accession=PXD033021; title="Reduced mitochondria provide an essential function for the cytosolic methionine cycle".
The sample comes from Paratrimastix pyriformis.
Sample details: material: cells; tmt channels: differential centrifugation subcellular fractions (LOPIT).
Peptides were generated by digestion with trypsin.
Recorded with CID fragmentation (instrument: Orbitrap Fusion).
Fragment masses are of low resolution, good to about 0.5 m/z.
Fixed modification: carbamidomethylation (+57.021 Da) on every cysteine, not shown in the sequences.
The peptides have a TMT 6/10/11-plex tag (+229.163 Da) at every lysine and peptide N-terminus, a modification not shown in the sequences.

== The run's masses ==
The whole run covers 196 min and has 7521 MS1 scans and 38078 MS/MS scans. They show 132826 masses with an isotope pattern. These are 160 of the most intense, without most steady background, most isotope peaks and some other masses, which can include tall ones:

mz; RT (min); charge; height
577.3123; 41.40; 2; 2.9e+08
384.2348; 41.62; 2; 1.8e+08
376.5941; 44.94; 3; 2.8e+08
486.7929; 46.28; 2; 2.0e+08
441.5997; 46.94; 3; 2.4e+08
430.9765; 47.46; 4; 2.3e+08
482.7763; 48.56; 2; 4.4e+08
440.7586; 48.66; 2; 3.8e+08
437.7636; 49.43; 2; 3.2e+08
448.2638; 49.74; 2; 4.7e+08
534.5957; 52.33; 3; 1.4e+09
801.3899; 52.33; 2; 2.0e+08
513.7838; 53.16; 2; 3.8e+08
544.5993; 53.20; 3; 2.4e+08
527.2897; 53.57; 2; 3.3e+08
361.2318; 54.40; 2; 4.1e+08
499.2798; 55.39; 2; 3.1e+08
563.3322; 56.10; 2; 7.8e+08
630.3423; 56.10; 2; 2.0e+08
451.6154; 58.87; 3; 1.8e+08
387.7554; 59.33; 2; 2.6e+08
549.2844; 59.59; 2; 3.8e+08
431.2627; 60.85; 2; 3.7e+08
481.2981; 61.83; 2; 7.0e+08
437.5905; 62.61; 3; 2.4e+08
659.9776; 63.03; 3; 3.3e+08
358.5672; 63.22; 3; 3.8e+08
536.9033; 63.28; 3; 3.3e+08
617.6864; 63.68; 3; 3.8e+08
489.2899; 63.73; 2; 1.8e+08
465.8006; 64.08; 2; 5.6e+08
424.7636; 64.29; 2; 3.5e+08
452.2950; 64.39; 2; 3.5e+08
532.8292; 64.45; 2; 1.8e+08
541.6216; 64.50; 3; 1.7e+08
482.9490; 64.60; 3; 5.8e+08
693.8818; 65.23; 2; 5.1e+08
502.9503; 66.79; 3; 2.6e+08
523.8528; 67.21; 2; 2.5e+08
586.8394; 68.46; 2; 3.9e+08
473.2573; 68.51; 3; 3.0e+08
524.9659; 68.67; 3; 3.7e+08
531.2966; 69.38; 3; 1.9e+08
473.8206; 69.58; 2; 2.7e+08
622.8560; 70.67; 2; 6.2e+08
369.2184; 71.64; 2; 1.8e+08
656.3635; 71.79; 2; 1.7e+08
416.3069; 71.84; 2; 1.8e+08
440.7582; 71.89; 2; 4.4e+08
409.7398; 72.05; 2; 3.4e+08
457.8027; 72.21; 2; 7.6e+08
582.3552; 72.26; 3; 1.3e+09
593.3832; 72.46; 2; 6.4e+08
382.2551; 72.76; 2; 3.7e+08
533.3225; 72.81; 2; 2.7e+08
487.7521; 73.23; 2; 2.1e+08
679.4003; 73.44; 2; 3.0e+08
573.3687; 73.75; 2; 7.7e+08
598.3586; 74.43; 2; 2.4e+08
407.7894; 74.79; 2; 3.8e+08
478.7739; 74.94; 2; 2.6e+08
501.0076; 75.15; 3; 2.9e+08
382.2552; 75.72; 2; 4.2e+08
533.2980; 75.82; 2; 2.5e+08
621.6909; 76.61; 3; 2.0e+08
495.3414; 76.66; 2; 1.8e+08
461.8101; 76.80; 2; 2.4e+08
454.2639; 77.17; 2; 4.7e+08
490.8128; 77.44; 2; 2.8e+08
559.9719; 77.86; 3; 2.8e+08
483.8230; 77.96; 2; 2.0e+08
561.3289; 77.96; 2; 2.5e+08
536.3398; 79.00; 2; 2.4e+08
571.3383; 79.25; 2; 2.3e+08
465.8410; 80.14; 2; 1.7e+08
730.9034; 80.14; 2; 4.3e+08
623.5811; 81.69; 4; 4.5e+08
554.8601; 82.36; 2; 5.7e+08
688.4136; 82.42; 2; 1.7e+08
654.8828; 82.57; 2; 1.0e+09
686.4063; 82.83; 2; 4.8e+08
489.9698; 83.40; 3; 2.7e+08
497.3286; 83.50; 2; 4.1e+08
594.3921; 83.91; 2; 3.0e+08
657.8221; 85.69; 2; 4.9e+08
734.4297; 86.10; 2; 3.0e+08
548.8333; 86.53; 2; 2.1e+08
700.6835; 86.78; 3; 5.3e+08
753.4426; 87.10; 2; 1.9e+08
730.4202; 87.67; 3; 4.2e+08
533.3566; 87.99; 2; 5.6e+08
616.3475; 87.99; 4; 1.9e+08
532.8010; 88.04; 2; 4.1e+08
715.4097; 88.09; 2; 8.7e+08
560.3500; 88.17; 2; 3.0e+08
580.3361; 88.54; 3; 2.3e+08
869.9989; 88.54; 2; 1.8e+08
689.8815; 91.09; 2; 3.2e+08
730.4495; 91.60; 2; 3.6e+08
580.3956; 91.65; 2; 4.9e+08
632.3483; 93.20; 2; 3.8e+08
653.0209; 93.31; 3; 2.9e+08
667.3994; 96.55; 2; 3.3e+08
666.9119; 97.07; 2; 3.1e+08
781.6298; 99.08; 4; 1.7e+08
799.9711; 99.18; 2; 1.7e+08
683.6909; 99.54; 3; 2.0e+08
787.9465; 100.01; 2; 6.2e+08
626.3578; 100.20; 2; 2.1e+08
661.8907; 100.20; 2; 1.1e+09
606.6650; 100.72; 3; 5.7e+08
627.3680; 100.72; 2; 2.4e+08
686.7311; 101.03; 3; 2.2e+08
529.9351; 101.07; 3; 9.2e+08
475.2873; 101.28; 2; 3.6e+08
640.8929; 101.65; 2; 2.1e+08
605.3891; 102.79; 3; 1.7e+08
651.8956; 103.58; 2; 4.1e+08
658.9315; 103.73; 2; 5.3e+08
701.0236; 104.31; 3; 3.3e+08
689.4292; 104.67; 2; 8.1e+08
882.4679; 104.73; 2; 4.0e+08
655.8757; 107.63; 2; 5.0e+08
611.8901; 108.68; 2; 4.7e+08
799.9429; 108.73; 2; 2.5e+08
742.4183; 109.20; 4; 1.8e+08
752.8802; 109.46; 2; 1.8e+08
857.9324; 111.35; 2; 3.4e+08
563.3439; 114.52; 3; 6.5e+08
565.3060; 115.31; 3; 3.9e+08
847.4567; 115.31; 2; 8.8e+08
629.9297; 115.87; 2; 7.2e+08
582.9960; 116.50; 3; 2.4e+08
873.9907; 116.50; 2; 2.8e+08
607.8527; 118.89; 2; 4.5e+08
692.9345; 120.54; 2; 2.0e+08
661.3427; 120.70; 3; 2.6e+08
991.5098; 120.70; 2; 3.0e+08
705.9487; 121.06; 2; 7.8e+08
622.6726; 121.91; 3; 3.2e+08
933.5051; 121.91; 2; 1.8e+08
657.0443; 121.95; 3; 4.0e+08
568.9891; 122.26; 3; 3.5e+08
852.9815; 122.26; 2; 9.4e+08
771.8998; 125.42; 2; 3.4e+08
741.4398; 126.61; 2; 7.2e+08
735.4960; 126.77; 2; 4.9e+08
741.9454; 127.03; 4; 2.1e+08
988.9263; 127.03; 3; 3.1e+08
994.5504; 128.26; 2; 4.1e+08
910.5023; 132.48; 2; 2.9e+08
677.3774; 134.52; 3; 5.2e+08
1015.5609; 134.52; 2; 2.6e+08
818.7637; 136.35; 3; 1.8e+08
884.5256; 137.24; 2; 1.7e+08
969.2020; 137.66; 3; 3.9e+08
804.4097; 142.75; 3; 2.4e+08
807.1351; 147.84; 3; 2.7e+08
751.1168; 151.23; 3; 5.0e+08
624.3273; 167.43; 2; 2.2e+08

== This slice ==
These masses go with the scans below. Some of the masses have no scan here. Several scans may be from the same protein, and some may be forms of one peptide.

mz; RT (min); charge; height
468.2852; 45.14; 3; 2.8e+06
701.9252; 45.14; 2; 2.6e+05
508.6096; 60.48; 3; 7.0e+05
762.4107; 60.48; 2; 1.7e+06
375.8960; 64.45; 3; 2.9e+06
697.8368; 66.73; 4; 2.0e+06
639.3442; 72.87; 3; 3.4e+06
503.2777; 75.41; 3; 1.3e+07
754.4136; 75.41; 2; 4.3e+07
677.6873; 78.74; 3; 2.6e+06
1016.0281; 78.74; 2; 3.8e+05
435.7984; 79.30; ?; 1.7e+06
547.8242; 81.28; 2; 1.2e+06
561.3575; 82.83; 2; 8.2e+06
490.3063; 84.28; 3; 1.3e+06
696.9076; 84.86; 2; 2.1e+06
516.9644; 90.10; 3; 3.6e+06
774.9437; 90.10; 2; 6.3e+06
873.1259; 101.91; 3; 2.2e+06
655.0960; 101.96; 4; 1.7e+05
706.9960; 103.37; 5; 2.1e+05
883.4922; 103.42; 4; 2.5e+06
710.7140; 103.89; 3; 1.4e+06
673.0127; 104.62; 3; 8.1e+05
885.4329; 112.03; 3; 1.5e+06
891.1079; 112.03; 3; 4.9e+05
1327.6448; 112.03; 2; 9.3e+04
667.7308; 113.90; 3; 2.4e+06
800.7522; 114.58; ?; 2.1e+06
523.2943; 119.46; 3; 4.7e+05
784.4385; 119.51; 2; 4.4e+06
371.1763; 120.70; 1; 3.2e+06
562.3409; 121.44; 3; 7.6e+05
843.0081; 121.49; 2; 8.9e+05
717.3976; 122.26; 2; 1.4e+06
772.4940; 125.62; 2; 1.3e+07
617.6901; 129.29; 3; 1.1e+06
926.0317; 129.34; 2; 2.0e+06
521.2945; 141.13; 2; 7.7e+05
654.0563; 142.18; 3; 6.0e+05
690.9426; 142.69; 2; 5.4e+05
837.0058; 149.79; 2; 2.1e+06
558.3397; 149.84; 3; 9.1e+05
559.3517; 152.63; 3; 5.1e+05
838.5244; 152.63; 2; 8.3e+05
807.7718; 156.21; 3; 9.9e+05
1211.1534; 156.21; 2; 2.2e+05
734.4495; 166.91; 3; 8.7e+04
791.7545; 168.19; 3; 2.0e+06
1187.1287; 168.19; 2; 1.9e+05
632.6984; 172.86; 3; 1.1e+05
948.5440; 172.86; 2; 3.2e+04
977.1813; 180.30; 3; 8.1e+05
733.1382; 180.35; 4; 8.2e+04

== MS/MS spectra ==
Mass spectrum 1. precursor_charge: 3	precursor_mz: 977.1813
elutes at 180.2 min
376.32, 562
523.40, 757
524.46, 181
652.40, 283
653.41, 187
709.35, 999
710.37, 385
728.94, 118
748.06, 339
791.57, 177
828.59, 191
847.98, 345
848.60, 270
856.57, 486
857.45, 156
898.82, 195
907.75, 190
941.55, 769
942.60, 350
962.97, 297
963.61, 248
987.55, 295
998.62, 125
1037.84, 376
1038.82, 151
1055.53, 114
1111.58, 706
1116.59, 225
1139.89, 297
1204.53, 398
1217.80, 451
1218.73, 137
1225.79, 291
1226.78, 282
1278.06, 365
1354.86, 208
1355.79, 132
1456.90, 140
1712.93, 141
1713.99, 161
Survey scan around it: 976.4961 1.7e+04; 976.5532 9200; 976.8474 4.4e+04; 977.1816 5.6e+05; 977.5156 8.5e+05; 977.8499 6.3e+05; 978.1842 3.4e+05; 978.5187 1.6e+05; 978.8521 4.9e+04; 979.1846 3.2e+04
Ranking:
1) ELDQLLGGGIETGSITEMFGEFK 0.99
Ions assigned: 376.32: y_1 | 523.40: y_2 | 524.46: y_2 13C | 652.40: y_3 | 709.35: y_4 | 710.37: y_4 13C | 748.06: b_13-H2O++ | 791.57: b_14-H2O++ | 828.59: b_5 | 847.98: b_15-H2O++ | 856.57: y_5 | 857.45: y_5 13C | 898.82: b_16-H2O++ | 907.75: b_16++ | 941.55: b_6 | 942.60: b_6 13C | 962.97: b_17-H2O++ | 987.55: y_6 | 998.62: b_7 | 1037.84: b_18++ | 1055.53: b_8 | 1116.59: y_7 | 1139.89: b_20++ | 1204.53: b_21++ | 1217.80: y_8 | 1218.73: y_8 13C | 1225.79: b_10 | 1226.78: b_10 13C | 1278.06: b_22++ | 1354.86: b_11 | 1355.79: b_11 13C | 1712.93: b_15 | 1713.99: b_15 13C

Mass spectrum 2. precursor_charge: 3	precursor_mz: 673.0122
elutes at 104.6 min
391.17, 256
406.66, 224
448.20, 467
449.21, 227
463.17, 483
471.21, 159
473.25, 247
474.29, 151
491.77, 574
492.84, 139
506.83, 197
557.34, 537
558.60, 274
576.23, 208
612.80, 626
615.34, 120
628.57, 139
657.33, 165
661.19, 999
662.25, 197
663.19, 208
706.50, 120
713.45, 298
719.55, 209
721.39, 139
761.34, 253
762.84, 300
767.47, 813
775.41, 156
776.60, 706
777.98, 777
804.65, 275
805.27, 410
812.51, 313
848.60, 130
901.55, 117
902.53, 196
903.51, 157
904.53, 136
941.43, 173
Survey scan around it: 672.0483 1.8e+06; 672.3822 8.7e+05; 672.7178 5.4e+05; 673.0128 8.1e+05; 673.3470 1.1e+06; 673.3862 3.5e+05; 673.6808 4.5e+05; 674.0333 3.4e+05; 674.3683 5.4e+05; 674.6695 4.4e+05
Ranking:
1) IDGVVVEADEGQLCQR 0.90
Ions assigned: 463.17: y_3 | 506.83: b_8++ | 576.23: y_4 | 657.33: b_11++ | 713.45: b_5 | 721.39: b_12++ | 761.34: y_6 | 777.98: b_13++ | 812.51: b_6 | 941.43: b_7

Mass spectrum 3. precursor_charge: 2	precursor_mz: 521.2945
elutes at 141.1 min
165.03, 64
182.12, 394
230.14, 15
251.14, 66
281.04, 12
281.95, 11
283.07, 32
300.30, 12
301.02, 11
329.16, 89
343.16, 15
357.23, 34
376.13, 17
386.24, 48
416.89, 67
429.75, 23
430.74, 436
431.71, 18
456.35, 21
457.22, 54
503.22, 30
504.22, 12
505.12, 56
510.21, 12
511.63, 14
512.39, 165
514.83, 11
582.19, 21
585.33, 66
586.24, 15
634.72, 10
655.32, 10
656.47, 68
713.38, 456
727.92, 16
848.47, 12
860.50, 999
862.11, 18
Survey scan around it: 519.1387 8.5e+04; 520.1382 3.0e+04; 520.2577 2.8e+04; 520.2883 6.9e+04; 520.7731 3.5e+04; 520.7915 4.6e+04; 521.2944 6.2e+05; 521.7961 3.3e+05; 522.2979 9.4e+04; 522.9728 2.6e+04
Ranking:
1) LLEAGFY 0.99
Ions assigned: 165.03: y_1-NH3 | 182.12: y_1 | 329.16: y_2 | 386.24: y_3 | 456.35: b_2 | 457.22: y_4 | 512.39: p-H2O++ | 585.33: b_3 | 656.47: b_4 | 713.38: b_5 | 860.50: b_6

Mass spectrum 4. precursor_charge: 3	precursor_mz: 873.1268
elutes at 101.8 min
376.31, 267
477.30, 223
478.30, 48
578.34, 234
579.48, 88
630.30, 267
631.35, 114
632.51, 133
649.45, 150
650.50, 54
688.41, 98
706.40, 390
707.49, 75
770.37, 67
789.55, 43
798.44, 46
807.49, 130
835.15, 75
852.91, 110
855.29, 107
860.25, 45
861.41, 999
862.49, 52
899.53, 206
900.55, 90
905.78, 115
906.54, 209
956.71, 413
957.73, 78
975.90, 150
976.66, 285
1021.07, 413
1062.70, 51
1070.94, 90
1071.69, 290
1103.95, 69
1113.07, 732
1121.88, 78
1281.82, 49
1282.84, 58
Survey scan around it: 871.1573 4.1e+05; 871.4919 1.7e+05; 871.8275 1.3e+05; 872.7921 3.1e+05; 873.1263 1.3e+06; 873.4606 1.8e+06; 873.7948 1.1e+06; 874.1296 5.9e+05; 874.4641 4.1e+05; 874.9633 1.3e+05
Ranking:
1) EEAAPATPATIEEEAATGATTK 0.90
Ions assigned: 376.31: y_1 | 477.30: y_2 | 478.30: y_2 13C | 578.34: y_3 | 579.48: y_3 13C | 630.30: b_4 | 632.51: b_11-H2O++ | 649.45: y_4 | 650.50: y_4 13C | 688.41: y_5-H2O | 706.40: y_5 | 707.49: y_5 13C | 789.55: y_6-H2O | 798.44: b_6 | 807.49: y_6 | 835.15: b_14++ | 860.25: y_15++ | 861.41: b_15-H2O++ | 899.53: b_7 | 900.55: b_7 13C | 905.78: b_16++ | 956.71: b_17++ | 975.90: b_18-H2O++ | 1070.94: b_20++ | 1281.82: b_11

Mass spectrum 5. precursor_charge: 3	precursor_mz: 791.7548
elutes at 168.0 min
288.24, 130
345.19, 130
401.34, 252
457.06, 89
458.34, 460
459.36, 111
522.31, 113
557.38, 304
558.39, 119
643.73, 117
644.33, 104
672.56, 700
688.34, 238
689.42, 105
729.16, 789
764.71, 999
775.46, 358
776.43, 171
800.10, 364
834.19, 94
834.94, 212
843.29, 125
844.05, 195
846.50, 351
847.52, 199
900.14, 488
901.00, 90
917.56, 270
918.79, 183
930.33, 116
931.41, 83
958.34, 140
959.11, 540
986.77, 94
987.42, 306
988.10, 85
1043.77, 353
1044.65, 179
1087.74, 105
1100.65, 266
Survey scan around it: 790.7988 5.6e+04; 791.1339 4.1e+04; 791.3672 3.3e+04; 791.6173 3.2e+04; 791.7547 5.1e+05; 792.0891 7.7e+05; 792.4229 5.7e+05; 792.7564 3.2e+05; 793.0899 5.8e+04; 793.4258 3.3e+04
Ranking:
1) DPGCLSALGDAGLAASMVGLLR 0.99
Ions assigned: 288.24: y_2 | 345.19: b_1 | 401.34: y_3 | 458.34: y_4 | 459.36: y_4 13C | 522.31: b_8++ | 557.38: y_5 | 558.39: y_5 13C | 643.73: b_11++ | 672.56: b_12++ | 688.34: y_6 | 689.42: y_6 13C | 729.16: b_13++ | 764.71: b_14++ | 775.46: y_7 | 776.43: y_7 13C | 800.10: b_15++ | 846.50: y_8 | 847.52: y_8 13C | 900.14: b_17-H2O++ | 917.56: y_9 | 987.42: b_19++ | 1043.77: b_20++ | 1087.74: y_11

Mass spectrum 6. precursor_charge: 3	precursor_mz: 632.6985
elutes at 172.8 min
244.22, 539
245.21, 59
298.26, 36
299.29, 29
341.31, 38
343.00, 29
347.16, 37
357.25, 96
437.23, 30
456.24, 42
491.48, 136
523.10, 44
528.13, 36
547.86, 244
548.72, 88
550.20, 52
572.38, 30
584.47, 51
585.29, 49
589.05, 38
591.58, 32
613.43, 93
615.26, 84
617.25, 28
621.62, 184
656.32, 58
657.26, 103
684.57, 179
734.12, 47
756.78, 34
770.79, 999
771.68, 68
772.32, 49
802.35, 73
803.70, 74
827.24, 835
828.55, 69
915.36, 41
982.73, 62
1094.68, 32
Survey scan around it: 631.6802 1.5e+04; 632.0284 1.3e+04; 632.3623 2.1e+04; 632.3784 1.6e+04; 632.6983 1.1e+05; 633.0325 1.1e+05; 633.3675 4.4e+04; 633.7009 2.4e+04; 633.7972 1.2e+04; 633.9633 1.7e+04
Ranking:
1) ALAQAPAEIFAQVLPQ 0.99
Ions assigned: 244.22: y_2 | 357.25: y_3 | 456.24: y_4 | 491.48: b_8++ | 547.86: b_9++ | 584.47: y_5 | 613.43: b_4 | 621.62: b_10++ | 657.26: b_11++ | 684.57: b_5 | 770.79: b_13++ | 802.35: y_7 | 827.24: b_14++ | 1094.68: b_9

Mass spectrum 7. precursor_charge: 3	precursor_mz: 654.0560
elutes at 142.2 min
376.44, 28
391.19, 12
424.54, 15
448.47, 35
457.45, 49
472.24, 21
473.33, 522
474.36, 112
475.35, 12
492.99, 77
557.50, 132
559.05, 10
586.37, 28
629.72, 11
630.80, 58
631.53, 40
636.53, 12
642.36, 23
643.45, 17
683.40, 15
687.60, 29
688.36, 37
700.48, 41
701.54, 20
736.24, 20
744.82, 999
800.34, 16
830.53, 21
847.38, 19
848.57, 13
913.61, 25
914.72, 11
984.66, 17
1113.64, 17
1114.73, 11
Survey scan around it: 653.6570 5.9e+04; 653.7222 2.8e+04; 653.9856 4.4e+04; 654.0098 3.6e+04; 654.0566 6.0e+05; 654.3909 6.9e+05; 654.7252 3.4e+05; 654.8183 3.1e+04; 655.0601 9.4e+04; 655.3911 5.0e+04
Ranking:
1) LEAVGTLAEFNLPK 0.99
Ions assigned: 376.44: y_1 | 448.47: b_7-H2O++ | 457.45: b_7++ | 472.24: b_2 | 473.33: y_2 | 474.36: y_2 13C | 492.99: b_8++ | 557.50: b_9++ | 586.37: y_3 | 630.80: b_10++ | 631.53: y_9++ | 642.36: b_4 | 700.48: y_4 | 701.54: y_4 13C | 744.82: y_12++ or b_12++ | 830.53: y_5-NH3 | 913.61: b_7 | 914.72: b_7 13C | 1113.64: b_9 | 1114.73: b_9 13C

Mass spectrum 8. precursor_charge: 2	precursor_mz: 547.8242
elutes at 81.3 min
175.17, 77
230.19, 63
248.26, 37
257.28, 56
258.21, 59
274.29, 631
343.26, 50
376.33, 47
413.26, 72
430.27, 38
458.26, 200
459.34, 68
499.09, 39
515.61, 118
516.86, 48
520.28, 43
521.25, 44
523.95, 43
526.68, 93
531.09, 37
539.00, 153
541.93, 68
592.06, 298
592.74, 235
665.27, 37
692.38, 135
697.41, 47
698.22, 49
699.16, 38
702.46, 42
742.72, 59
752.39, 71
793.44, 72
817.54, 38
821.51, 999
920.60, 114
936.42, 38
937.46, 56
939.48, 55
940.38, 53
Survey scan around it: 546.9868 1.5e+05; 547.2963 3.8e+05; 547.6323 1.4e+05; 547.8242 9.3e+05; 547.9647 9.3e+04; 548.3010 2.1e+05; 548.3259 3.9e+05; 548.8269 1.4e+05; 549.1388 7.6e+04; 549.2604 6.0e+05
Ranking:
1) LSYVEVR 0.60
Ions assigned: 175.17: y_1 | 257.28: y_2-NH3 | 274.29: y_2 | 343.26: b_1 | 430.27: b_2 | 539.00: p-H2O++ | 692.38: b_4 | 752.39: y_6 | 821.51: b_5 | 920.60: b_6

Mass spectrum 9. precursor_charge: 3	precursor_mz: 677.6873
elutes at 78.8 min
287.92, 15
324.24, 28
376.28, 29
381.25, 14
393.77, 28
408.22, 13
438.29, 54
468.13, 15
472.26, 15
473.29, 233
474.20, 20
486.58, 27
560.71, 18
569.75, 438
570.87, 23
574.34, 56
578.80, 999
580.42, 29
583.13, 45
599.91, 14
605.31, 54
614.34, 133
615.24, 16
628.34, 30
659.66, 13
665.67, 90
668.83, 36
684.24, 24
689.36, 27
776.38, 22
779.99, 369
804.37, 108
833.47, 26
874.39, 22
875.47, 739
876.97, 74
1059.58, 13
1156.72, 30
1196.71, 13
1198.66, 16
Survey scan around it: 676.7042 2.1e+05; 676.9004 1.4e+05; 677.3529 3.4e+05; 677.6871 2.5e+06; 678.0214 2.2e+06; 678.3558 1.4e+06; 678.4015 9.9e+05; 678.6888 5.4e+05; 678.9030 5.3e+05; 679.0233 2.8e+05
Ranking:
1) VECSVAPPEGSDTPK 0.99
Ions assigned: 376.28: y_1 | 473.29: y_2 | 474.20: y_2 13C | 569.75: y_9-H2O++ | 574.34: y_3 | 578.80: y_9++ | 605.31: y_10-H2O++ | 614.34: y_10++ | 628.34: b_10++ | 689.36: y_4 | 776.38: y_5 | 779.99: b_13++ | 804.37: b_5 | 833.47: y_6 | 875.47: b_6 | 1059.58: y_8 | 1156.72: y_9 | 1198.66: b_9

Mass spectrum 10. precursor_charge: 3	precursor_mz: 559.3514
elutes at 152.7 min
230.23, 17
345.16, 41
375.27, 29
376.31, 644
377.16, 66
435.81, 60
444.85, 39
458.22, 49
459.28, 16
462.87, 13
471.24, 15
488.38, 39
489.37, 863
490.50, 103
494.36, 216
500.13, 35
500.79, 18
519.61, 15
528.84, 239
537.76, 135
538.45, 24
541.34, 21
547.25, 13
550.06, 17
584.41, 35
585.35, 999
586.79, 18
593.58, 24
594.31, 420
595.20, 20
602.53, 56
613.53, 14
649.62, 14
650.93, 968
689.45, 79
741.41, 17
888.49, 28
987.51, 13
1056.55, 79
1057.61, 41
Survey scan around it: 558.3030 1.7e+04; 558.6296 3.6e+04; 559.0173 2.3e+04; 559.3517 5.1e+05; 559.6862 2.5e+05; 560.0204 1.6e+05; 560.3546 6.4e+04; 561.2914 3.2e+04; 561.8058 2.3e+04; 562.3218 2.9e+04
Ranking:
1) DLVPSFVSILK 0.99
Ions assigned: 345.16: b_1 | 376.31: y_1 | 377.16: y_1 13C | 435.81: b_6-H2O++ | 444.85: b_6++ | 458.22: b_2 | 459.28: b_2 13C | 489.37: y_2 | 490.50: y_2 13C | 494.36: b_7++ | 528.84: b_8-H2O++ | 537.76: b_8++ | 584.41: y_3-H2O | 585.35: b_9-H2O++ | 594.31: b_9++ | 602.53: y_3 | 650.93: b_10++ | 689.45: y_4 | 741.41: b_5 | 888.49: b_6 | 1056.55: b_8-H2O | 1057.61: b_8-H2O 13C

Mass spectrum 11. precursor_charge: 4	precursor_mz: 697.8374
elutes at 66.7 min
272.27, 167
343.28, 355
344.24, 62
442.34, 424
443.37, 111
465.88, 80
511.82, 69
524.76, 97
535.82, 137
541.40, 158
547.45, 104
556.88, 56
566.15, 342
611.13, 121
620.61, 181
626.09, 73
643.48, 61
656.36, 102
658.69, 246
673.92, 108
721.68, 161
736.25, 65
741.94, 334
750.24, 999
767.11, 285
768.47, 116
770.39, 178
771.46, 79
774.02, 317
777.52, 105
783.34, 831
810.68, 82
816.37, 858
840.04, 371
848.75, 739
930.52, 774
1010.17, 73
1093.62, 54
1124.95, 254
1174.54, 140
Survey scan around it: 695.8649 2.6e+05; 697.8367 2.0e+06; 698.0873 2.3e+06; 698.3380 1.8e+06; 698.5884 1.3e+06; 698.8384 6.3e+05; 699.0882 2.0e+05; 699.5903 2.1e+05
Ranking:
1) HGAAPDGGRPAVGCYYCNDVVAPR 0.99
Ions assigned: 272.27: y_2 | 343.28: y_3 | 442.34: y_4 | 443.37: y_4 13C | 465.88: y_8++ | 511.82: b_14+++ | 524.76: b_9++ | 541.40: y_5 | 547.45: y_9++ | 566.15: b_15+++ | 620.61: b_16+++ | 656.36: y_6 | 658.69: b_12++ | 673.92: b_17+++ | 741.94: y_20+++ | 750.24: b_19+++ | 767.11: b_14++ | 770.39: y_7 | 771.46: y_7 13C | 783.34: b_20+++ | 816.37: b_21+++ | 848.75: b_15++ | 930.52: y_8 | 1010.17: b_17++ | 1093.62: y_9 | 1124.95: b_19++

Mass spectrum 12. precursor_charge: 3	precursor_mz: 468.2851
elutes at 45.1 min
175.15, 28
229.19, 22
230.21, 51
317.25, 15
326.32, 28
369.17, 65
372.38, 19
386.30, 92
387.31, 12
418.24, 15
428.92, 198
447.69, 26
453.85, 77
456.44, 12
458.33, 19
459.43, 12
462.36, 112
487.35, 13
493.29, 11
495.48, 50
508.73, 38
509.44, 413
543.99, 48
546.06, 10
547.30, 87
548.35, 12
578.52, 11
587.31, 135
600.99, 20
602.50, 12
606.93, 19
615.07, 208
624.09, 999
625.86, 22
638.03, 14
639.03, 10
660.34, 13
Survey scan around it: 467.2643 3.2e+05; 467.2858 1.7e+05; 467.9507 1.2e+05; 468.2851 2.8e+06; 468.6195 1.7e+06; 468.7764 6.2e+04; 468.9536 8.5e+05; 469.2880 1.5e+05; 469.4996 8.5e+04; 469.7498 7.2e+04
Ranking:
1) STEIKPGGR 0.99
Ions assigned: 175.15: y_1 | 369.17: y_4-NH3 | 386.30: y_4 | 387.31: y_4 13C | 428.92: y_6++ | 462.36: p-H2O+++ | 509.44: b_5++ | 543.99: y_8++ | 547.30: b_3 | 548.35: b_3 13C | 615.07: b_8++

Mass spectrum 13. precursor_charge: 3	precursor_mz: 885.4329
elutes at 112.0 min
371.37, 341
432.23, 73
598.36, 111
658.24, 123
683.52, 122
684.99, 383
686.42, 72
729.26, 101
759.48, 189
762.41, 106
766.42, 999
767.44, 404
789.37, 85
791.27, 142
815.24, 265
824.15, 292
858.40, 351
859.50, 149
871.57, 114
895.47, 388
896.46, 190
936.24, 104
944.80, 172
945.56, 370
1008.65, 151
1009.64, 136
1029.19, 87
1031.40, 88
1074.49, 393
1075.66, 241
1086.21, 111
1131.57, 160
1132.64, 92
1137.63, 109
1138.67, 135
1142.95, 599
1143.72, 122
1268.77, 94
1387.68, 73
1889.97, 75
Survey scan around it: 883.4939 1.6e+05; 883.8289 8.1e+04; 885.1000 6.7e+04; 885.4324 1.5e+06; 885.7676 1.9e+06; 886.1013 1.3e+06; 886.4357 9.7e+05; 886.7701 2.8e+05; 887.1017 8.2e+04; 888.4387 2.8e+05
Ranking:
1) SDPEAESEGPSAMEIEPAGGLPVR 0.99
Ions assigned: 371.37: y_3 | 432.23: b_2 | 598.36: y_6 | 658.24: b_4 | 684.99: b_12-H2O++ | 729.26: b_5 | 759.48: b_13++ | 762.41: y_15++ | 766.42: y_8 | 767.44: y_8 13C | 791.27: y_16++ | 824.15: b_14++ | 858.40: b_6 | 859.50: b_6 13C | 871.57: b_15-H2O++ | 895.47: y_9 | 896.46: y_9 13C | 936.24: b_16-H2O++ | 944.80: b_16++ | 1008.65: y_10 | 1029.19: b_18++ | 1074.49: b_8 | 1075.66: b_8 13C | 1086.21: b_20++ | 1131.57: b_9 | 1132.64: b_9 13C | 1137.63: y_11 | 1142.95: b_21++ | 1268.77: y_12

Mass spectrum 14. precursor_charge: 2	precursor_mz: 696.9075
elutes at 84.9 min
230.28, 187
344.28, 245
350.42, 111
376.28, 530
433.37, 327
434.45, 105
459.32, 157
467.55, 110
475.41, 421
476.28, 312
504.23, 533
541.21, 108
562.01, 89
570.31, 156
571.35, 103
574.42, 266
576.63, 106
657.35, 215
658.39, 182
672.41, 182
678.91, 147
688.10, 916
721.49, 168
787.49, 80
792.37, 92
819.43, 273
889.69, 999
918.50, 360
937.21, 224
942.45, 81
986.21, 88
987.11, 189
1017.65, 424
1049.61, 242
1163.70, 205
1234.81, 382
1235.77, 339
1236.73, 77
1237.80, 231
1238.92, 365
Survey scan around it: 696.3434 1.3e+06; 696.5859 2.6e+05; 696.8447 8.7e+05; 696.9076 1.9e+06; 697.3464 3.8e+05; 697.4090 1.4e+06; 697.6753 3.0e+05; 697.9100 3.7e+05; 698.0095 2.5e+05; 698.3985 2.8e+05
Ranking:
1) NCPAFVVK 0.99
Ions assigned: 344.28: b_1 | 376.28: y_1 | 475.41: y_2 | 504.23: b_2 | 574.42: y_3 | 672.41: b_4 | 688.10: p-H2O++ | 721.49: y_4 | 819.43: b_5 | 889.69: y_6 | 918.50: b_6 | 1017.65: b_7 | 1049.61: y_7

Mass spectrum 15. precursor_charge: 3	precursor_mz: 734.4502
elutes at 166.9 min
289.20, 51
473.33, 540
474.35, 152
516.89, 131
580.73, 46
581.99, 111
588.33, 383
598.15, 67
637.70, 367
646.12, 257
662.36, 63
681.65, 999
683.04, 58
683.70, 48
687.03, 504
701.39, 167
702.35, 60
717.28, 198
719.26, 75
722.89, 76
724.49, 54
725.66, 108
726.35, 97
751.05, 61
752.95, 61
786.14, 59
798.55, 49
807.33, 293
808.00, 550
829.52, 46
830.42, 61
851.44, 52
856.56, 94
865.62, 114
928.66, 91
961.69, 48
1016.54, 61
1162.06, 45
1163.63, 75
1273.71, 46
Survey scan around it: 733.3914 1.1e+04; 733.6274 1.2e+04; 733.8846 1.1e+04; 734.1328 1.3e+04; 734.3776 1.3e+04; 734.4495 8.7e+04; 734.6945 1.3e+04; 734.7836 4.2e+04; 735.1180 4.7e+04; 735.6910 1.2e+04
Ranking:
1) YLGITALAQIVQLDPK 0.90
Ions assigned: 473.33: y_2 | 474.35: y_2 13C | 516.89: b_8++ | 580.73: b_9++ | 588.33: y_3 | 637.70: b_10++ | 687.03: b_11++ | 701.39: y_4 | 702.35: y_4 13C | 751.05: b_12++ | 798.55: b_13-H2O++ | 807.33: b_13++ | 829.52: y_5 | 830.42: b_6-H2O | 928.66: y_6 | 961.69: b_7 | 1273.71: b_10

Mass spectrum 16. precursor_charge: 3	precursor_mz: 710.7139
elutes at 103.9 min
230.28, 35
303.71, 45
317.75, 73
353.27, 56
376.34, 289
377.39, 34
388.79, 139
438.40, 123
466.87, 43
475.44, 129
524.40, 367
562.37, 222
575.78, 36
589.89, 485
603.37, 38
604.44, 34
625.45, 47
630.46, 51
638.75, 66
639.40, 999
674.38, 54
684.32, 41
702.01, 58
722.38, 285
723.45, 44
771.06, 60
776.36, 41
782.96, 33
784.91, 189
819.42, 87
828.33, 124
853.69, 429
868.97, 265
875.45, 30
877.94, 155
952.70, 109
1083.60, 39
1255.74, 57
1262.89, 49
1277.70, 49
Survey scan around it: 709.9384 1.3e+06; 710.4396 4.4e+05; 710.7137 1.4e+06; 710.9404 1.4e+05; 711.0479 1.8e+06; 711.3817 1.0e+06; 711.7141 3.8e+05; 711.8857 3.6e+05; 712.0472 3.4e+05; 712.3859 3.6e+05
Ranking: not identified

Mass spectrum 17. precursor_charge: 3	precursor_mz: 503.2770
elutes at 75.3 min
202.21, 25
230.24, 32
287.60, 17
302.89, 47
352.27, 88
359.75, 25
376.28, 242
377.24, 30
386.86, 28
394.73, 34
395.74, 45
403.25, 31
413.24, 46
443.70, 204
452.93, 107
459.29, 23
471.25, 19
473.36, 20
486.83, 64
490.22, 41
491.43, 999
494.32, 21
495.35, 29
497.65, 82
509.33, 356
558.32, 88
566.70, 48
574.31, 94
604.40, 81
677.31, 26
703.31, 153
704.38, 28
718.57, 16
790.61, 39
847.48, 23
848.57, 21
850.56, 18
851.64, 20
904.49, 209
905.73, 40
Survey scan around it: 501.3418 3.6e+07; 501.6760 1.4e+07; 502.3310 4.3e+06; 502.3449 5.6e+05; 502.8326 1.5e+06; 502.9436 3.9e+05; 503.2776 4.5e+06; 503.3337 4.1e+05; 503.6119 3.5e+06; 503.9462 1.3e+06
Ranking:
1) NVMESNIDK 0.99
Ions assigned: 302.89: y_3++ | 352.27: b_4++ | 359.75: y_4++ | 376.28: y_1 | 377.24: y_1 13C | 386.86: b_5-H2O++ | 395.74: b_5++ | 403.25: y_5++ | 443.70: b_6-H2O++ | 452.93: b_6++ | 473.36: y_2-H2O | 491.43: y_2 | 497.65: p-H2O+++ | 509.33: b_7++ | 574.31: b_3 | 604.40: y_3 | 703.31: b_4 | 704.38: b_4 13C | 718.57: y_4 | 790.61: b_5 | 904.49: b_6

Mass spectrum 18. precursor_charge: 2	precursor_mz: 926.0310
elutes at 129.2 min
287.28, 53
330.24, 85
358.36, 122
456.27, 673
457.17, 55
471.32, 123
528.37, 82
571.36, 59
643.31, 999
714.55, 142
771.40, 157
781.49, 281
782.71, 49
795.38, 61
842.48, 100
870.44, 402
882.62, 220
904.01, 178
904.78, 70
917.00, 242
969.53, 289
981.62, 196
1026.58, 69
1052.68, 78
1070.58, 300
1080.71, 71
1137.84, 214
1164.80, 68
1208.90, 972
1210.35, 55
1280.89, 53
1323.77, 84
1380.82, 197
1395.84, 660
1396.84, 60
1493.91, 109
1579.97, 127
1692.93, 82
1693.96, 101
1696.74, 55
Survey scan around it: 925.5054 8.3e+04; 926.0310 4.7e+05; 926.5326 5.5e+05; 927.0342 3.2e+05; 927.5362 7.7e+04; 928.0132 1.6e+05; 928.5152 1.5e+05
Ranking:
1) GALGDAGVVTPLDALPR 0.99
Ions assigned: 287.28: b_1 | 330.24: a_2 | 358.36: b_2 | 456.27: y_4 | 457.17: y_4 13C | 471.32: b_3 | 528.37: b_4 | 571.36: y_5 | 643.31: b_5 | 714.55: b_6 | 771.40: b_7 | 781.49: y_7 | 842.48: a_8 | 870.44: b_8 | 882.62: y_8 | 917.00: p-H2O++ | 969.53: b_9 | 981.62: y_9 | 1052.68: b_10-H2O | 1070.58: b_10 | 1080.71: y_10 | 1137.84: y_11 | 1208.90: y_12 | 1280.89: b_12 | 1323.77: y_13 | 1380.82: y_14 | 1395.84: b_13 | 1396.84: b_13 13C | 1493.91: y_15 | 1579.97: b_15

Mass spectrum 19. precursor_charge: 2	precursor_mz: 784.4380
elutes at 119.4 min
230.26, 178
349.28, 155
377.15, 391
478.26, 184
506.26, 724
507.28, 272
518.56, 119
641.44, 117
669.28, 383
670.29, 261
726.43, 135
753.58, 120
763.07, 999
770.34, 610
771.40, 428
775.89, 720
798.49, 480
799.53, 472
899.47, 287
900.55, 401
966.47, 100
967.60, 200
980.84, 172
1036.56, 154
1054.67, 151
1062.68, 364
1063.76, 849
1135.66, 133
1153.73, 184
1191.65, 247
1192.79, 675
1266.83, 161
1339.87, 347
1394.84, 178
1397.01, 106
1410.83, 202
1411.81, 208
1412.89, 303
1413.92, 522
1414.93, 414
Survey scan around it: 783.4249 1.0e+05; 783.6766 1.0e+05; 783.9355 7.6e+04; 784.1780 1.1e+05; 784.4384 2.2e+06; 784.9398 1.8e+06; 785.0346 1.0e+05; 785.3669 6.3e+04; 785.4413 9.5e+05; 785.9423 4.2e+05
Ranking:
1) FEYTPVSVLGAR 0.90
Ions assigned: 349.28: a_1 | 377.15: b_1 | 478.26: a_2 | 506.26: b_2 | 507.28: b_2 13C | 641.44: a_3 | 669.28: b_3 | 770.34: b_4 | 798.49: y_8 | 899.47: y_9 | 966.47: b_6 | 1062.68: y_10 | 1191.65: y_11

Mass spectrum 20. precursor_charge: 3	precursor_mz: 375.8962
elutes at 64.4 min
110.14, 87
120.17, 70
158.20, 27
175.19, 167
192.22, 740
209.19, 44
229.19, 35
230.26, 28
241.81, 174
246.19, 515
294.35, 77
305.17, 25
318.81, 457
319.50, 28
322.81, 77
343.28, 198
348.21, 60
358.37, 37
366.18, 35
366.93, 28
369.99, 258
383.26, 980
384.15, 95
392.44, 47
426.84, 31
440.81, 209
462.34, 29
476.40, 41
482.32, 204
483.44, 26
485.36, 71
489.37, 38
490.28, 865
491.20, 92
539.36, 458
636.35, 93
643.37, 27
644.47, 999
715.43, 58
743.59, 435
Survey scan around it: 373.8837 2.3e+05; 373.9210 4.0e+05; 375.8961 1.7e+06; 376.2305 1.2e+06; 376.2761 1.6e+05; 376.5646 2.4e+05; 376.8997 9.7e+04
Ranking:
1) IFPGVHAR 0.99
Ions assigned: 110.14: immonium H | 120.17: immonium F | 158.20: y_1-NH3 | 175.19: y_1 | 192.22: y_3++ | 229.19: y_2-NH3 | 241.81: y_4++ | 246.19: y_2 | 318.81: y_6++ | 322.81: b_4++ | 343.28: b_1 | 366.18: y_3-NH3 | 369.99: p-H2O+++ | 383.26: y_3 | 384.15: y_3 13C | 392.44: y_7++ | 440.81: b_6++ | 462.34: a_2 | 476.40: b_7++ | 482.32: y_4 | 483.44: y_4 13C | 490.28: b_2 | 491.20: b_2 13C | 539.36: y_5 | 636.35: y_6 | 644.47: b_4 | 743.59: b_5

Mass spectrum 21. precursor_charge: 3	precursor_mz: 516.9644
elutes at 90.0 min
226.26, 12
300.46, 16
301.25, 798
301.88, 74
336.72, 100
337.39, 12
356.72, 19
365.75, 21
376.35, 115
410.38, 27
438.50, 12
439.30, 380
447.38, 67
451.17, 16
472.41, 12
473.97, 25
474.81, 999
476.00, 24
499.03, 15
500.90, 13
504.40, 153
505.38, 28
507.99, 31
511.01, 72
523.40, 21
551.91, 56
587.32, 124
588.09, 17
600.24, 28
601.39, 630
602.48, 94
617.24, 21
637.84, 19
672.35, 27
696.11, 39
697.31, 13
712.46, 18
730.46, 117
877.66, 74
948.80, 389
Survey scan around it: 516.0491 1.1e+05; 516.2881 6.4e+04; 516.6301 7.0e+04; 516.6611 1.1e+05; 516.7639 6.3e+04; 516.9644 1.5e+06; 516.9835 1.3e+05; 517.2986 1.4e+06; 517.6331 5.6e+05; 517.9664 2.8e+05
Ranking:
1) DNASIFAPGAK 0.99
Ions assigned: 301.25: y_4++ | 336.72: y_5++ | 365.75: b_5++ | 376.35: y_1 | 410.38: y_6++ | 439.30: b_6++ | 447.38: y_2 | 474.81: b_7++ | 504.40: y_3 | 505.38: y_3 13C | 523.40: b_8++ | 551.91: b_9++ | 587.32: b_10++ | 600.24: b_4-NH3 | 601.39: y_4 | 602.48: y_4 13C | 617.24: b_4 | 672.35: y_5 | 730.46: b_5 | 877.66: b_6 | 948.80: b_7

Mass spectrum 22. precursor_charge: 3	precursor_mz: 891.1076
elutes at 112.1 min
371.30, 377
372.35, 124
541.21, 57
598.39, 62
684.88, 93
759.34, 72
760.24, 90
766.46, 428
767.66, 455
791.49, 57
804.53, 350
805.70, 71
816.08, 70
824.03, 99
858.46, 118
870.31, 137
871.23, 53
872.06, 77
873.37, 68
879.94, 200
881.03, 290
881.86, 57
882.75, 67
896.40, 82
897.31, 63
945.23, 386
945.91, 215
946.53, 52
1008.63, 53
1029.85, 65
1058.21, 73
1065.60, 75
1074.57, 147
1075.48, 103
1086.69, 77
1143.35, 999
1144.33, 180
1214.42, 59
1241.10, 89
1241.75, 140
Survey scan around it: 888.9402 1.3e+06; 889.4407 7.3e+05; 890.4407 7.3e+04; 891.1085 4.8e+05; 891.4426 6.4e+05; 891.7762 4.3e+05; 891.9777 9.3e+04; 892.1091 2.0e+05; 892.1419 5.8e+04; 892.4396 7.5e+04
Ranking:
1) SDPEAESEGPSAM[+15.9949]EIEPAGGLPVR via the M+1 peak 0.80
Ions assigned: 371.30: y_3 | 372.35: y_3 13C | 598.39: y_6 | 684.88: b_12-H2O++ | 766.46: y_8 | 767.66: b_13++ | 858.46: b_6 | 1008.63: y_10 | 1065.60: b_19++ | 1074.57: b_8 | 1075.48: b_8 13C

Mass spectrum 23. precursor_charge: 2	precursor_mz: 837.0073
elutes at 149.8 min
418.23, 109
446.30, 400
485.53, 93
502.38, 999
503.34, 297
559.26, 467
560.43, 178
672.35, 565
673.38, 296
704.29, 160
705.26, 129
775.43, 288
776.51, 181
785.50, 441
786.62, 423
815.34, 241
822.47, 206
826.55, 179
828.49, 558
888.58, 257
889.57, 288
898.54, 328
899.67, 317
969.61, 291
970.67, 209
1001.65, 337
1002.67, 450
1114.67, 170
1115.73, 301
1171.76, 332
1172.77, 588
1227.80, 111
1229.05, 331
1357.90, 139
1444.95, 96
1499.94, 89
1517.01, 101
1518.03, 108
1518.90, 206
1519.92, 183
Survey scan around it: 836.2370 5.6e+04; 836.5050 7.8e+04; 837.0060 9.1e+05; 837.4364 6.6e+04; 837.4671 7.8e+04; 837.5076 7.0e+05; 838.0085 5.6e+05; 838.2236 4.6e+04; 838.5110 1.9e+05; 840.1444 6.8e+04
Ranking:
1) SELILLASDTLIR 0.99
Ions assigned: 418.23: a_2 | 446.30: b_2 | 502.38: y_4 | 503.34: y_4 13C | 559.26: b_3 | 560.43: b_3 13C | 672.35: b_4 | 673.38: b_4 13C | 704.29: y_6 | 775.43: y_7 | 776.51: y_7 13C | 785.50: b_5 | 828.49: p-H2O++ | 888.58: y_8 | 898.54: b_6 | 969.61: b_7 | 970.67: b_7 13C | 1001.65: y_9 | 1114.67: y_10 | 1171.76: b_9 | 1227.80: y_11

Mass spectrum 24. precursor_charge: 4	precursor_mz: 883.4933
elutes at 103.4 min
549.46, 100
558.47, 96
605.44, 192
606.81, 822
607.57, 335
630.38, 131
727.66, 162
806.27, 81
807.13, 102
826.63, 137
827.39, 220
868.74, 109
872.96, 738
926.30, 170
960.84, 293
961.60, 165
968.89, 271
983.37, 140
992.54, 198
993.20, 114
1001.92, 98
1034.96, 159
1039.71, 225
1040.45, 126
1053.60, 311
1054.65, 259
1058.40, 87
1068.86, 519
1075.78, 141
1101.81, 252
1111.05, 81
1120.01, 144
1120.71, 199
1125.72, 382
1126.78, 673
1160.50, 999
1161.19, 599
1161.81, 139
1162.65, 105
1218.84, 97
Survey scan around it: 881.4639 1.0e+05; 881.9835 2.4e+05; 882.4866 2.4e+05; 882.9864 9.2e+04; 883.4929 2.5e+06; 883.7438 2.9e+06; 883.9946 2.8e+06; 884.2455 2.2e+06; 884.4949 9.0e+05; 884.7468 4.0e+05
Ranking:
1) VTVTPVRDDGLAGTPAALQTERPVTAGAPTLAR 0.99
Ions assigned: 549.46: b_8++ | 605.44: y_12++ | 606.81: b_9++ | 630.38: b_4 | 727.66: b_12++ or b_5 | 826.63: b_6 | 926.30: b_17++ | 960.84: y_19++ | 992.54: b_28+++ | 1039.71: y_21++ | 1053.60: y_11 | 1054.65: y_11 13C | 1058.40: b_30+++ | 1160.50: y_24++ | 1161.81: b_21++

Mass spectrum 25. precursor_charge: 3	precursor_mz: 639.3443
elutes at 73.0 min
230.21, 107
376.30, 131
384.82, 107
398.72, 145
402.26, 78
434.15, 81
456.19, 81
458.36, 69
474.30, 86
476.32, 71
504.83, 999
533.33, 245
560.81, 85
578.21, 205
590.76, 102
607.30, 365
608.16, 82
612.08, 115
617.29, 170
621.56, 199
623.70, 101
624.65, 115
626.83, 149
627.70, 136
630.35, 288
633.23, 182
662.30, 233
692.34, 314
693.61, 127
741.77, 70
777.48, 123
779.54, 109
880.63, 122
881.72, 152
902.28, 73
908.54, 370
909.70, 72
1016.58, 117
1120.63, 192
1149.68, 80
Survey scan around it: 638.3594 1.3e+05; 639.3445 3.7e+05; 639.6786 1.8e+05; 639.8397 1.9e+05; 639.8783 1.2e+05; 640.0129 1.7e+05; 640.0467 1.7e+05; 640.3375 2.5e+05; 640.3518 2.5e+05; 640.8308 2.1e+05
Ranking:
1) RGPQQPDFVEVATSR 0.99
Ions assigned: 398.72: b_5++ | 434.15: y_4 | 504.83: b_7++ | 533.33: y_5 | 560.81: y_10++ | 578.21: b_8++ | 624.65: y_11++ | 662.30: y_6 | 692.34: b_10++ | 741.77: b_11++ | 777.48: b_12++ | 779.54: b_5-NH3 | 908.54: y_8 | 909.70: y_8 13C | 1120.63: y_10

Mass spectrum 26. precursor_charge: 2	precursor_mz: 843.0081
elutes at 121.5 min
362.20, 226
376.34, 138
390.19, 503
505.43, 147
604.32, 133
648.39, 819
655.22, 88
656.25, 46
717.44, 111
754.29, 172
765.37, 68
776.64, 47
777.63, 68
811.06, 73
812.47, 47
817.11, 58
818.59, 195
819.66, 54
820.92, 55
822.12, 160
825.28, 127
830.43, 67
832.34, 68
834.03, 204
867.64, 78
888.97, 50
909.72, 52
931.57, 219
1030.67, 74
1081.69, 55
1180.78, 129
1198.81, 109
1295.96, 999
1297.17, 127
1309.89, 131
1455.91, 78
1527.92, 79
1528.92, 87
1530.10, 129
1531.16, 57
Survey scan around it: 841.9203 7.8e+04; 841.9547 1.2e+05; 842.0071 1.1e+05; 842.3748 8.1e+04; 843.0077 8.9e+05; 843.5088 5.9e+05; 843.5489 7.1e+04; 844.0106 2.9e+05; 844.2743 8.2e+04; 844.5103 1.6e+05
Ranking:
1) CPPAVLTLVEK 0.99
Ions assigned: 362.20: a_1 | 376.34: y_1 | 390.19: b_1 | 505.43: y_2 | 604.32: y_3 | 648.39: y_10++ | 655.22: b_4 | 656.25: b_4 13C | 717.44: y_4 | 754.29: b_5 | 818.59: y_5 | 819.66: y_5 13C | 834.03: p-H2O++ | 867.64: b_6 | 931.57: y_6 | 1030.67: y_7 | 1081.69: b_8 | 1180.78: b_9 | 1198.81: y_9 | 1295.96: y_10 | 1309.89: b_10

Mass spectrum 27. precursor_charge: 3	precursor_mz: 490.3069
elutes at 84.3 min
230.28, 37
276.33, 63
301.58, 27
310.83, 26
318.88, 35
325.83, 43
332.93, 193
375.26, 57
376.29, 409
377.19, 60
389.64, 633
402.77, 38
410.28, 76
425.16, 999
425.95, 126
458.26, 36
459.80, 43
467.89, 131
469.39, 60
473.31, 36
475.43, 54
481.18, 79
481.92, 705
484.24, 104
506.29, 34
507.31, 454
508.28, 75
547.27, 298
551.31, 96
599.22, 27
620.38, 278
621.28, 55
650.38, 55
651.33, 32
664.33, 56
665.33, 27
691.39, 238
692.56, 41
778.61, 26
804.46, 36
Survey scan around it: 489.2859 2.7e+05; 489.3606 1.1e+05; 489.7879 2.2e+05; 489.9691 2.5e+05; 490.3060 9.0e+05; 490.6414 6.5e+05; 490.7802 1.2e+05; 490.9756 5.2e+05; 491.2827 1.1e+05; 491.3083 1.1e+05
Ranking:
1) HAIVQALMK 0.99
Ions assigned: 325.83: b_4++ | 376.29: y_1 | 377.19: y_1 13C | 389.64: b_5++ | 425.16: b_6++ | 459.80: y_6++ | 481.92: b_7++ | 484.24: p-H2O+++ | 507.31: y_2 | 508.28: y_2 13C | 547.27: b_8++ | 551.31: b_3 | 620.38: y_3 | 621.28: y_3 13C | 650.38: b_4 | 691.39: y_4 | 692.56: y_4 13C

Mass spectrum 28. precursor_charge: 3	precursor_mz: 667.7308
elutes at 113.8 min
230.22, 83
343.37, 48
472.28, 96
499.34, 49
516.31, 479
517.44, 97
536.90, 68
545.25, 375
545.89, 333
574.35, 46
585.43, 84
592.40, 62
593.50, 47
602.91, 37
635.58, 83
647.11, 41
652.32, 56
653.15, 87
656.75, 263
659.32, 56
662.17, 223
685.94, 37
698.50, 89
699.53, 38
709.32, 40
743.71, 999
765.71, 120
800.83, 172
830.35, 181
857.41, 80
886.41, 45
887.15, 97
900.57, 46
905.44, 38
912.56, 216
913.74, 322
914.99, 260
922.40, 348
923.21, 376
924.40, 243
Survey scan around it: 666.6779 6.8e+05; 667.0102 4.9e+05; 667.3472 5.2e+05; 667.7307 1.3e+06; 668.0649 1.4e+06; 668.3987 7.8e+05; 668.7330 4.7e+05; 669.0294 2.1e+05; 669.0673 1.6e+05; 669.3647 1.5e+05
Ranking:
1) IELLVDKTDNLNR 0.99
Ions assigned: 343.37: b_1 | 472.28: b_2 | 499.34: y_4-NH3 | 516.31: y_4 | 517.44: y_4 13C | 545.25: y_7++ | 585.43: b_3 | 602.91: y_8++ | 635.58: b_7++ | 652.32: y_9++ | 685.94: b_8++ | 698.50: b_4 | 699.53: b_4 13C | 743.71: b_9++ | 765.71: y_11++ | 800.83: b_10++ | 830.35: y_12++ | 857.41: b_11++ | 912.56: b_6

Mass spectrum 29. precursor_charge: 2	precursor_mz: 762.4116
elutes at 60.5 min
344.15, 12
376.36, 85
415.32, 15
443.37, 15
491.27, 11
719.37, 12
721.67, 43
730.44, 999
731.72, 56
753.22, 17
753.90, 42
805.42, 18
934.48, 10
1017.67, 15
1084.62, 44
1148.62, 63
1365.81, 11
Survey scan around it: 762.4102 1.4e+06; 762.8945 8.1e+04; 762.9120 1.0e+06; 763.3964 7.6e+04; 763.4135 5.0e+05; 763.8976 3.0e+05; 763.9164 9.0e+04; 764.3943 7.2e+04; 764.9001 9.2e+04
Relative to scan 17, this peptide measures about 16.00 Da heavier. The peaks in common include that scan's y_1 and y_2. Moved by the same mass: that scan's b_4 to 719.37.
Ranking:
1) NVM[+15.9949]ESNIDK 0.99
Ions assigned: 376.36: y_1 | 415.32: a_2 | 443.37: b_2 | 491.27: y_2 | 719.37: b_4 | 805.42: y_5 | 934.48: y_6 | 1148.62: b_8

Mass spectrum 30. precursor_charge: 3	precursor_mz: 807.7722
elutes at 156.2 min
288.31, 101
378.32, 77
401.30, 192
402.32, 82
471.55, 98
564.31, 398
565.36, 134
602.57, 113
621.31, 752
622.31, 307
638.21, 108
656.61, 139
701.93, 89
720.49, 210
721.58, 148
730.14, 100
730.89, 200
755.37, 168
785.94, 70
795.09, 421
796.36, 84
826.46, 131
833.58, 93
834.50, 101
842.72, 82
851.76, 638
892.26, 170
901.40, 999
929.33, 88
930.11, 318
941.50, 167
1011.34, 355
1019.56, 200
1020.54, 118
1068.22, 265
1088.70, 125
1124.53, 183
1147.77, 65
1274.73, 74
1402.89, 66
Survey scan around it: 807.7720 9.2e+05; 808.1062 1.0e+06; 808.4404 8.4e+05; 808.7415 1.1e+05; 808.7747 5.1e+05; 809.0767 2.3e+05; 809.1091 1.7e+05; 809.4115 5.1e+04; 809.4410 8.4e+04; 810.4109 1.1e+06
Ranking:
1) QLGQVADFDAQGELVGYLLR 0.99
Ions assigned: 288.31: y_2 | 378.32: b_5++ | 401.30: y_3 | 564.31: y_4 | 565.36: y_4 13C | 621.31: y_5 | 622.31: y_5 13C | 638.21: b_10++ or b_4-H2O | 701.93: b_11++ | 720.49: y_6 | 755.37: b_5 | 785.94: b_13-H2O++ | 795.09: b_13++ | 826.46: b_6 | 833.58: y_7 | 851.76: b_14++ | 901.40: b_15++ | 929.33: b_16++ | 941.50: b_7 | 1011.34: b_17++ | 1019.56: y_9 | 1020.54: y_9 13C | 1088.70: b_8 | 1124.53: b_19++ | 1147.77: y_10 | 1274.73: b_10

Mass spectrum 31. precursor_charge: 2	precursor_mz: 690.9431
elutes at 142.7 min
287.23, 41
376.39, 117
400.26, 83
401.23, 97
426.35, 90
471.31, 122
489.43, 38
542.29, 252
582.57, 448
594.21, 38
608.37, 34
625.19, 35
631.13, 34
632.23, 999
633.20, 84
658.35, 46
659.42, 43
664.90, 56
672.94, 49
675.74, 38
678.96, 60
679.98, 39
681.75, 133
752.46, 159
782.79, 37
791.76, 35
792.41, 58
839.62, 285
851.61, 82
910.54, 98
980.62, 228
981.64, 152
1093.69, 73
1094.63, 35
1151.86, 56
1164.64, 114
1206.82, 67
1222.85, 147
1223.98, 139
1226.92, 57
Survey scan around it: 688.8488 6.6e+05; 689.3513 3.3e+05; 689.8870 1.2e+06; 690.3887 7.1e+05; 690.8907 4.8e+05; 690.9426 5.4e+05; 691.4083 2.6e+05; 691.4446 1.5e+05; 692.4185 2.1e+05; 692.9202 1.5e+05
Ranking:
1) GLAAPLVELLR 0.99
Ions assigned: 287.23: b_1 | 400.26: b_2 | 401.23: y_3 | 471.31: b_3 | 542.29: b_4 | 681.75: p-H2O++ | 752.46: b_6 | 839.62: y_7 | 851.61: b_7 | 910.54: y_8 | 980.62: b_8 | 981.64: y_9 | 1093.69: b_9 | 1206.82: b_10

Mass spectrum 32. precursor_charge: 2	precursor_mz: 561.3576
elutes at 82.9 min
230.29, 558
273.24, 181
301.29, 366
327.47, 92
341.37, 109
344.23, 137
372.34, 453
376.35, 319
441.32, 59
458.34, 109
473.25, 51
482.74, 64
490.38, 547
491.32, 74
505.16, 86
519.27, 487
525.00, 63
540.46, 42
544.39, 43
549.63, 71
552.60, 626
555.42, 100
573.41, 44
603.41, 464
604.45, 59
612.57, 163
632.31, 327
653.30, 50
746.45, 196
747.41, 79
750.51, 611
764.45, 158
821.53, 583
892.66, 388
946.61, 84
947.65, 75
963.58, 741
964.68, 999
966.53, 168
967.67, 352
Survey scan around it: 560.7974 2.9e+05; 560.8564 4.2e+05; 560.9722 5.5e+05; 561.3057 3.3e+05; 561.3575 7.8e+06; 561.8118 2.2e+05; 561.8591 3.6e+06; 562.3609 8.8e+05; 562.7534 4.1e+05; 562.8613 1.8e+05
Ranking:
1) AAFGGLK 0.95
Ions assigned: 273.24: a_1 | 301.29: b_1 | 344.23: a_2 | 372.34: b_2 | 376.35: y_1 | 519.27: b_3 | 552.60: p-H2O++ | 603.41: y_4 | 604.45: y_4 13C | 746.45: b_6 | 747.41: b_6 13C | 750.51: y_5 | 821.53: y_6

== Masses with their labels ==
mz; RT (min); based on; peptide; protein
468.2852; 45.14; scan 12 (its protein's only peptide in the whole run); STEIKPGGR; Zinc finger protein ZPR1 (A0ABQ8UQF1) (rests on one peptide)
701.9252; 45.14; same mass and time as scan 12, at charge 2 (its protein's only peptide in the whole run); STEIKPGGR; Zinc finger protein ZPR1 (A0ABQ8UQF1) (rests on one peptide)
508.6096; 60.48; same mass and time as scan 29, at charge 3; NVM[+15.9949]ESNIDK; Vesicle-associated membrane protein 7B (A0ABQ8UK34)
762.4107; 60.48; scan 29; NVM[+15.9949]ESNIDK; Vesicle-associated membrane protein 7B (A0ABQ8UK34)
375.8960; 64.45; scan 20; IFPGVHAR; Autophagy-related protein 7 (A0ABQ8UU37)
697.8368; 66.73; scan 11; HGAAPDGGRPAVGCYYCNDVVAPR; Autophagy-related protein 7 (A0ABQ8UU37)
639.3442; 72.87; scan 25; RGPQQPDFVEVATSR; Microtubule-associated protein (A0ABQ8UT06)
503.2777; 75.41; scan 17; NVMESNIDK; Vesicle-associated membrane protein 7B (A0ABQ8UK34)
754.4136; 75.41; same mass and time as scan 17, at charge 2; NVMESNIDK; Vesicle-associated membrane protein 7B (A0ABQ8UK34)
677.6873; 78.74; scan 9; VECSVAPPEGSDTPK; Microtubule-associated protein (A0ABQ8UT06)
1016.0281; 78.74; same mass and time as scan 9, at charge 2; VECSVAPPEGSDTPK; Microtubule-associated protein (A0ABQ8UT06)
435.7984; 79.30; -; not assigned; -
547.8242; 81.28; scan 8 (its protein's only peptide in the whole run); LSYVEVR (uncertain); Kinesin-like protein (A0ABQ8UN57), if the peptide is right (rests on one peptide)
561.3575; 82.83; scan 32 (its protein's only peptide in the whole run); AAFGGLK; Uncharacterized protein (A0ABQ8URI8) (rests on one peptide)
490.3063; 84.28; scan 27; HAIVQALMK; AP-4 complex subunit epsilon (A0ABQ8ULY5)
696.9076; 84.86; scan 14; NCPAFVVK; RNase Bm2 (A0ABQ8U9M7)
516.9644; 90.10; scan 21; DNASIFAPGAK; Uncharacterized protein (A0ABQ8UDK3)
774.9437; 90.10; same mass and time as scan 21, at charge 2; DNASIFAPGAK; Uncharacterized protein (A0ABQ8UDK3)
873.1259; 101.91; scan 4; EEAAPATPATIEEEAATGATTK; RNase Bm2 (A0ABQ8U9M7)
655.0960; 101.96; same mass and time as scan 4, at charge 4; EEAAPATPATIEEEAATGATTK; RNase Bm2 (A0ABQ8U9M7)
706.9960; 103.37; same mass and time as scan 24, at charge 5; VTVTPVRDDGLAGTPAALQTERPVTAGAPTLAR; Microtubule-associated protein (A0ABQ8UT06)
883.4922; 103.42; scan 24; VTVTPVRDDGLAGTPAALQTERPVTAGAPTLAR; Microtubule-associated protein (A0ABQ8UT06)
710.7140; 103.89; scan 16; not assigned; -
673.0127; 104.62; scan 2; IDGVVVEADEGQLCQR; Microtubule-associated protein (A0ABQ8UT06)
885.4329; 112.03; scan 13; SDPEAESEGPSAMEIEPAGGLPVR; RNase Bm2 (A0ABQ8U9M7)
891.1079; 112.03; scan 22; SDPEAESEGPSAM[+15.9949]EIEPAGGLPVR via the M+1 peak (uncertain); RNase Bm2 (A0ABQ8U9M7), if the peptide is right
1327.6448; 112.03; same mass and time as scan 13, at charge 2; SDPEAESEGPSAMEIEPAGGLPVR; RNase Bm2 (A0ABQ8U9M7)
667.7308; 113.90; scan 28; IELLVDKTDNLNR; Vesicle-associated membrane protein 7B (A0ABQ8UK34)
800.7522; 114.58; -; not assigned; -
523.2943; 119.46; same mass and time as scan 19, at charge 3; FEYTPVSVLGAR; Microtubule-associated protein (A0ABQ8UT06)
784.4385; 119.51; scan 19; FEYTPVSVLGAR; Microtubule-associated protein (A0ABQ8UT06)
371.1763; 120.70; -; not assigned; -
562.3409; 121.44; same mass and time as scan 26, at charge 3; CPPAVLTLVEK; AP-4 complex subunit epsilon (A0ABQ8ULY5)
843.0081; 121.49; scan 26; CPPAVLTLVEK; AP-4 complex subunit epsilon (A0ABQ8ULY5)
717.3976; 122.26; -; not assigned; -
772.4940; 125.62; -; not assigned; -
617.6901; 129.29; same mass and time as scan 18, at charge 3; GALGDAGVVTPLDALPR; Uncharacterized protein (A0ABQ8UDK3)
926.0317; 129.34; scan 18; GALGDAGVVTPLDALPR; Uncharacterized protein (A0ABQ8UDK3)
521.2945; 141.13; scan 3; LLEAGFY; DNA repair protein RAD51 homolog (A0ABQ8UNL1)
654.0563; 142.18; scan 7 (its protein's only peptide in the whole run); LEAVGTLAEFNLPK; RRM domain-containing protein (A0ABQ8UXG9) (rests on one peptide)
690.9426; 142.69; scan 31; GLAAPLVELLR; Uncharacterized protein (A0ABQ8UDK3)
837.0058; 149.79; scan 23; SELILLASDTLIR; Microtubule-associated protein (A0ABQ8UT06)
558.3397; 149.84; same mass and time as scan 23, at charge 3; SELILLASDTLIR; Microtubule-associated protein (A0ABQ8UT06)
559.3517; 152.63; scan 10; DLVPSFVSILK; AP-4 complex subunit epsilon (A0ABQ8ULY5)
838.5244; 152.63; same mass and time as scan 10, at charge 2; DLVPSFVSILK; AP-4 complex subunit epsilon (A0ABQ8ULY5)
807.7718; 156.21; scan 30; QLGQVADFDAQGELVGYLLR; Auxin transport protein BIG (A0ABQ8UE97)
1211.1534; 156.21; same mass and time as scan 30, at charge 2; QLGQVADFDAQGELVGYLLR; Auxin transport protein BIG (A0ABQ8UE97)
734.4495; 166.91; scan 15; YLGITALAQIVQLDPK; AP-4 complex subunit epsilon (A0ABQ8ULY5)
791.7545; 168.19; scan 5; DPGCLSALGDAGLAASMVGLLR; Uncharacterized protein (A0ABQ8UDK3)
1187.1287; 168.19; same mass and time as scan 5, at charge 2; DPGCLSALGDAGLAASMVGLLR; Uncharacterized protein (A0ABQ8UDK3)
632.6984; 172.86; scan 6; ALAQAPAEIFAQVLPQ; AP-4 complex subunit epsilon (A0ABQ8ULY5)
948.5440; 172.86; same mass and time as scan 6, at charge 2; ALAQAPAEIFAQVLPQ; AP-4 complex subunit epsilon (A0ABQ8ULY5)
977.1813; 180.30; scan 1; ELDQLLGGGIETGSITEMFGEFK; DNA repair protein RAD51 homolog (A0ABQ8UNL1)
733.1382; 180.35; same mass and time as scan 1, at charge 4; ELDQLLGGGIETGSITEMFGEFK; DNA repair protein RAD51 homolog (A0ABQ8UNL1)

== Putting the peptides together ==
- Scans 1 and 3: 2 peptides of DNA repair protein RAD51 homolog (PAPYR_4332, A0ABQ8UNL1). These scans cover residues 77-83 and 144-166 of its 375 residues.
- Scans 2, 9, 19, 23, 24 and 25: 6 peptides of Microtubule-associated protein (PAPYR_2666, A0ABQ8UT06). These scans cover residues 199-227, 547-561, 612-623, 1104-1118 and 1289-1321 of its 1735 residues.
- Scans 4, 13 and 14: 3 peptides of RNase Bm2 (PAPYR_10082, A0ABQ8U9M7). These scans cover residues 15-36, 40-63 and 249-256 of its 278 residues. Scan 22 may belong here too.
- Scans 5, 18, 21 and 31: 4 peptides of Uncharacterized protein (PAPYR_9225, A0ABQ8UDK3). These scans cover residues 336-346, 552-573, 611-621 and 703-719 of its 747 residues.
- Scans 6, 10, 15, 26 and 27: 5 peptides of AP-4 complex subunit epsilon (PAPYR_6593, A0ABQ8ULY5). These scans cover residues 333-343, 445-460, 654-662, 670-680 and 709-724 of its 733 residues.
- Scans 11 and 20: 2 peptides of Autophagy-related protein 7 (PAPYR_2520, A0ABQ8UU37). These scans cover residues 447-454 and 533-556 of its 727 residues.
- Scans 17, 28 and 29: 2 peptides of Vesicle-associated membrane protein 7B (PAPYR_5991, A0ABQ8UK34). These scans cover residues 137-145 and 153-165 of its 219 residues.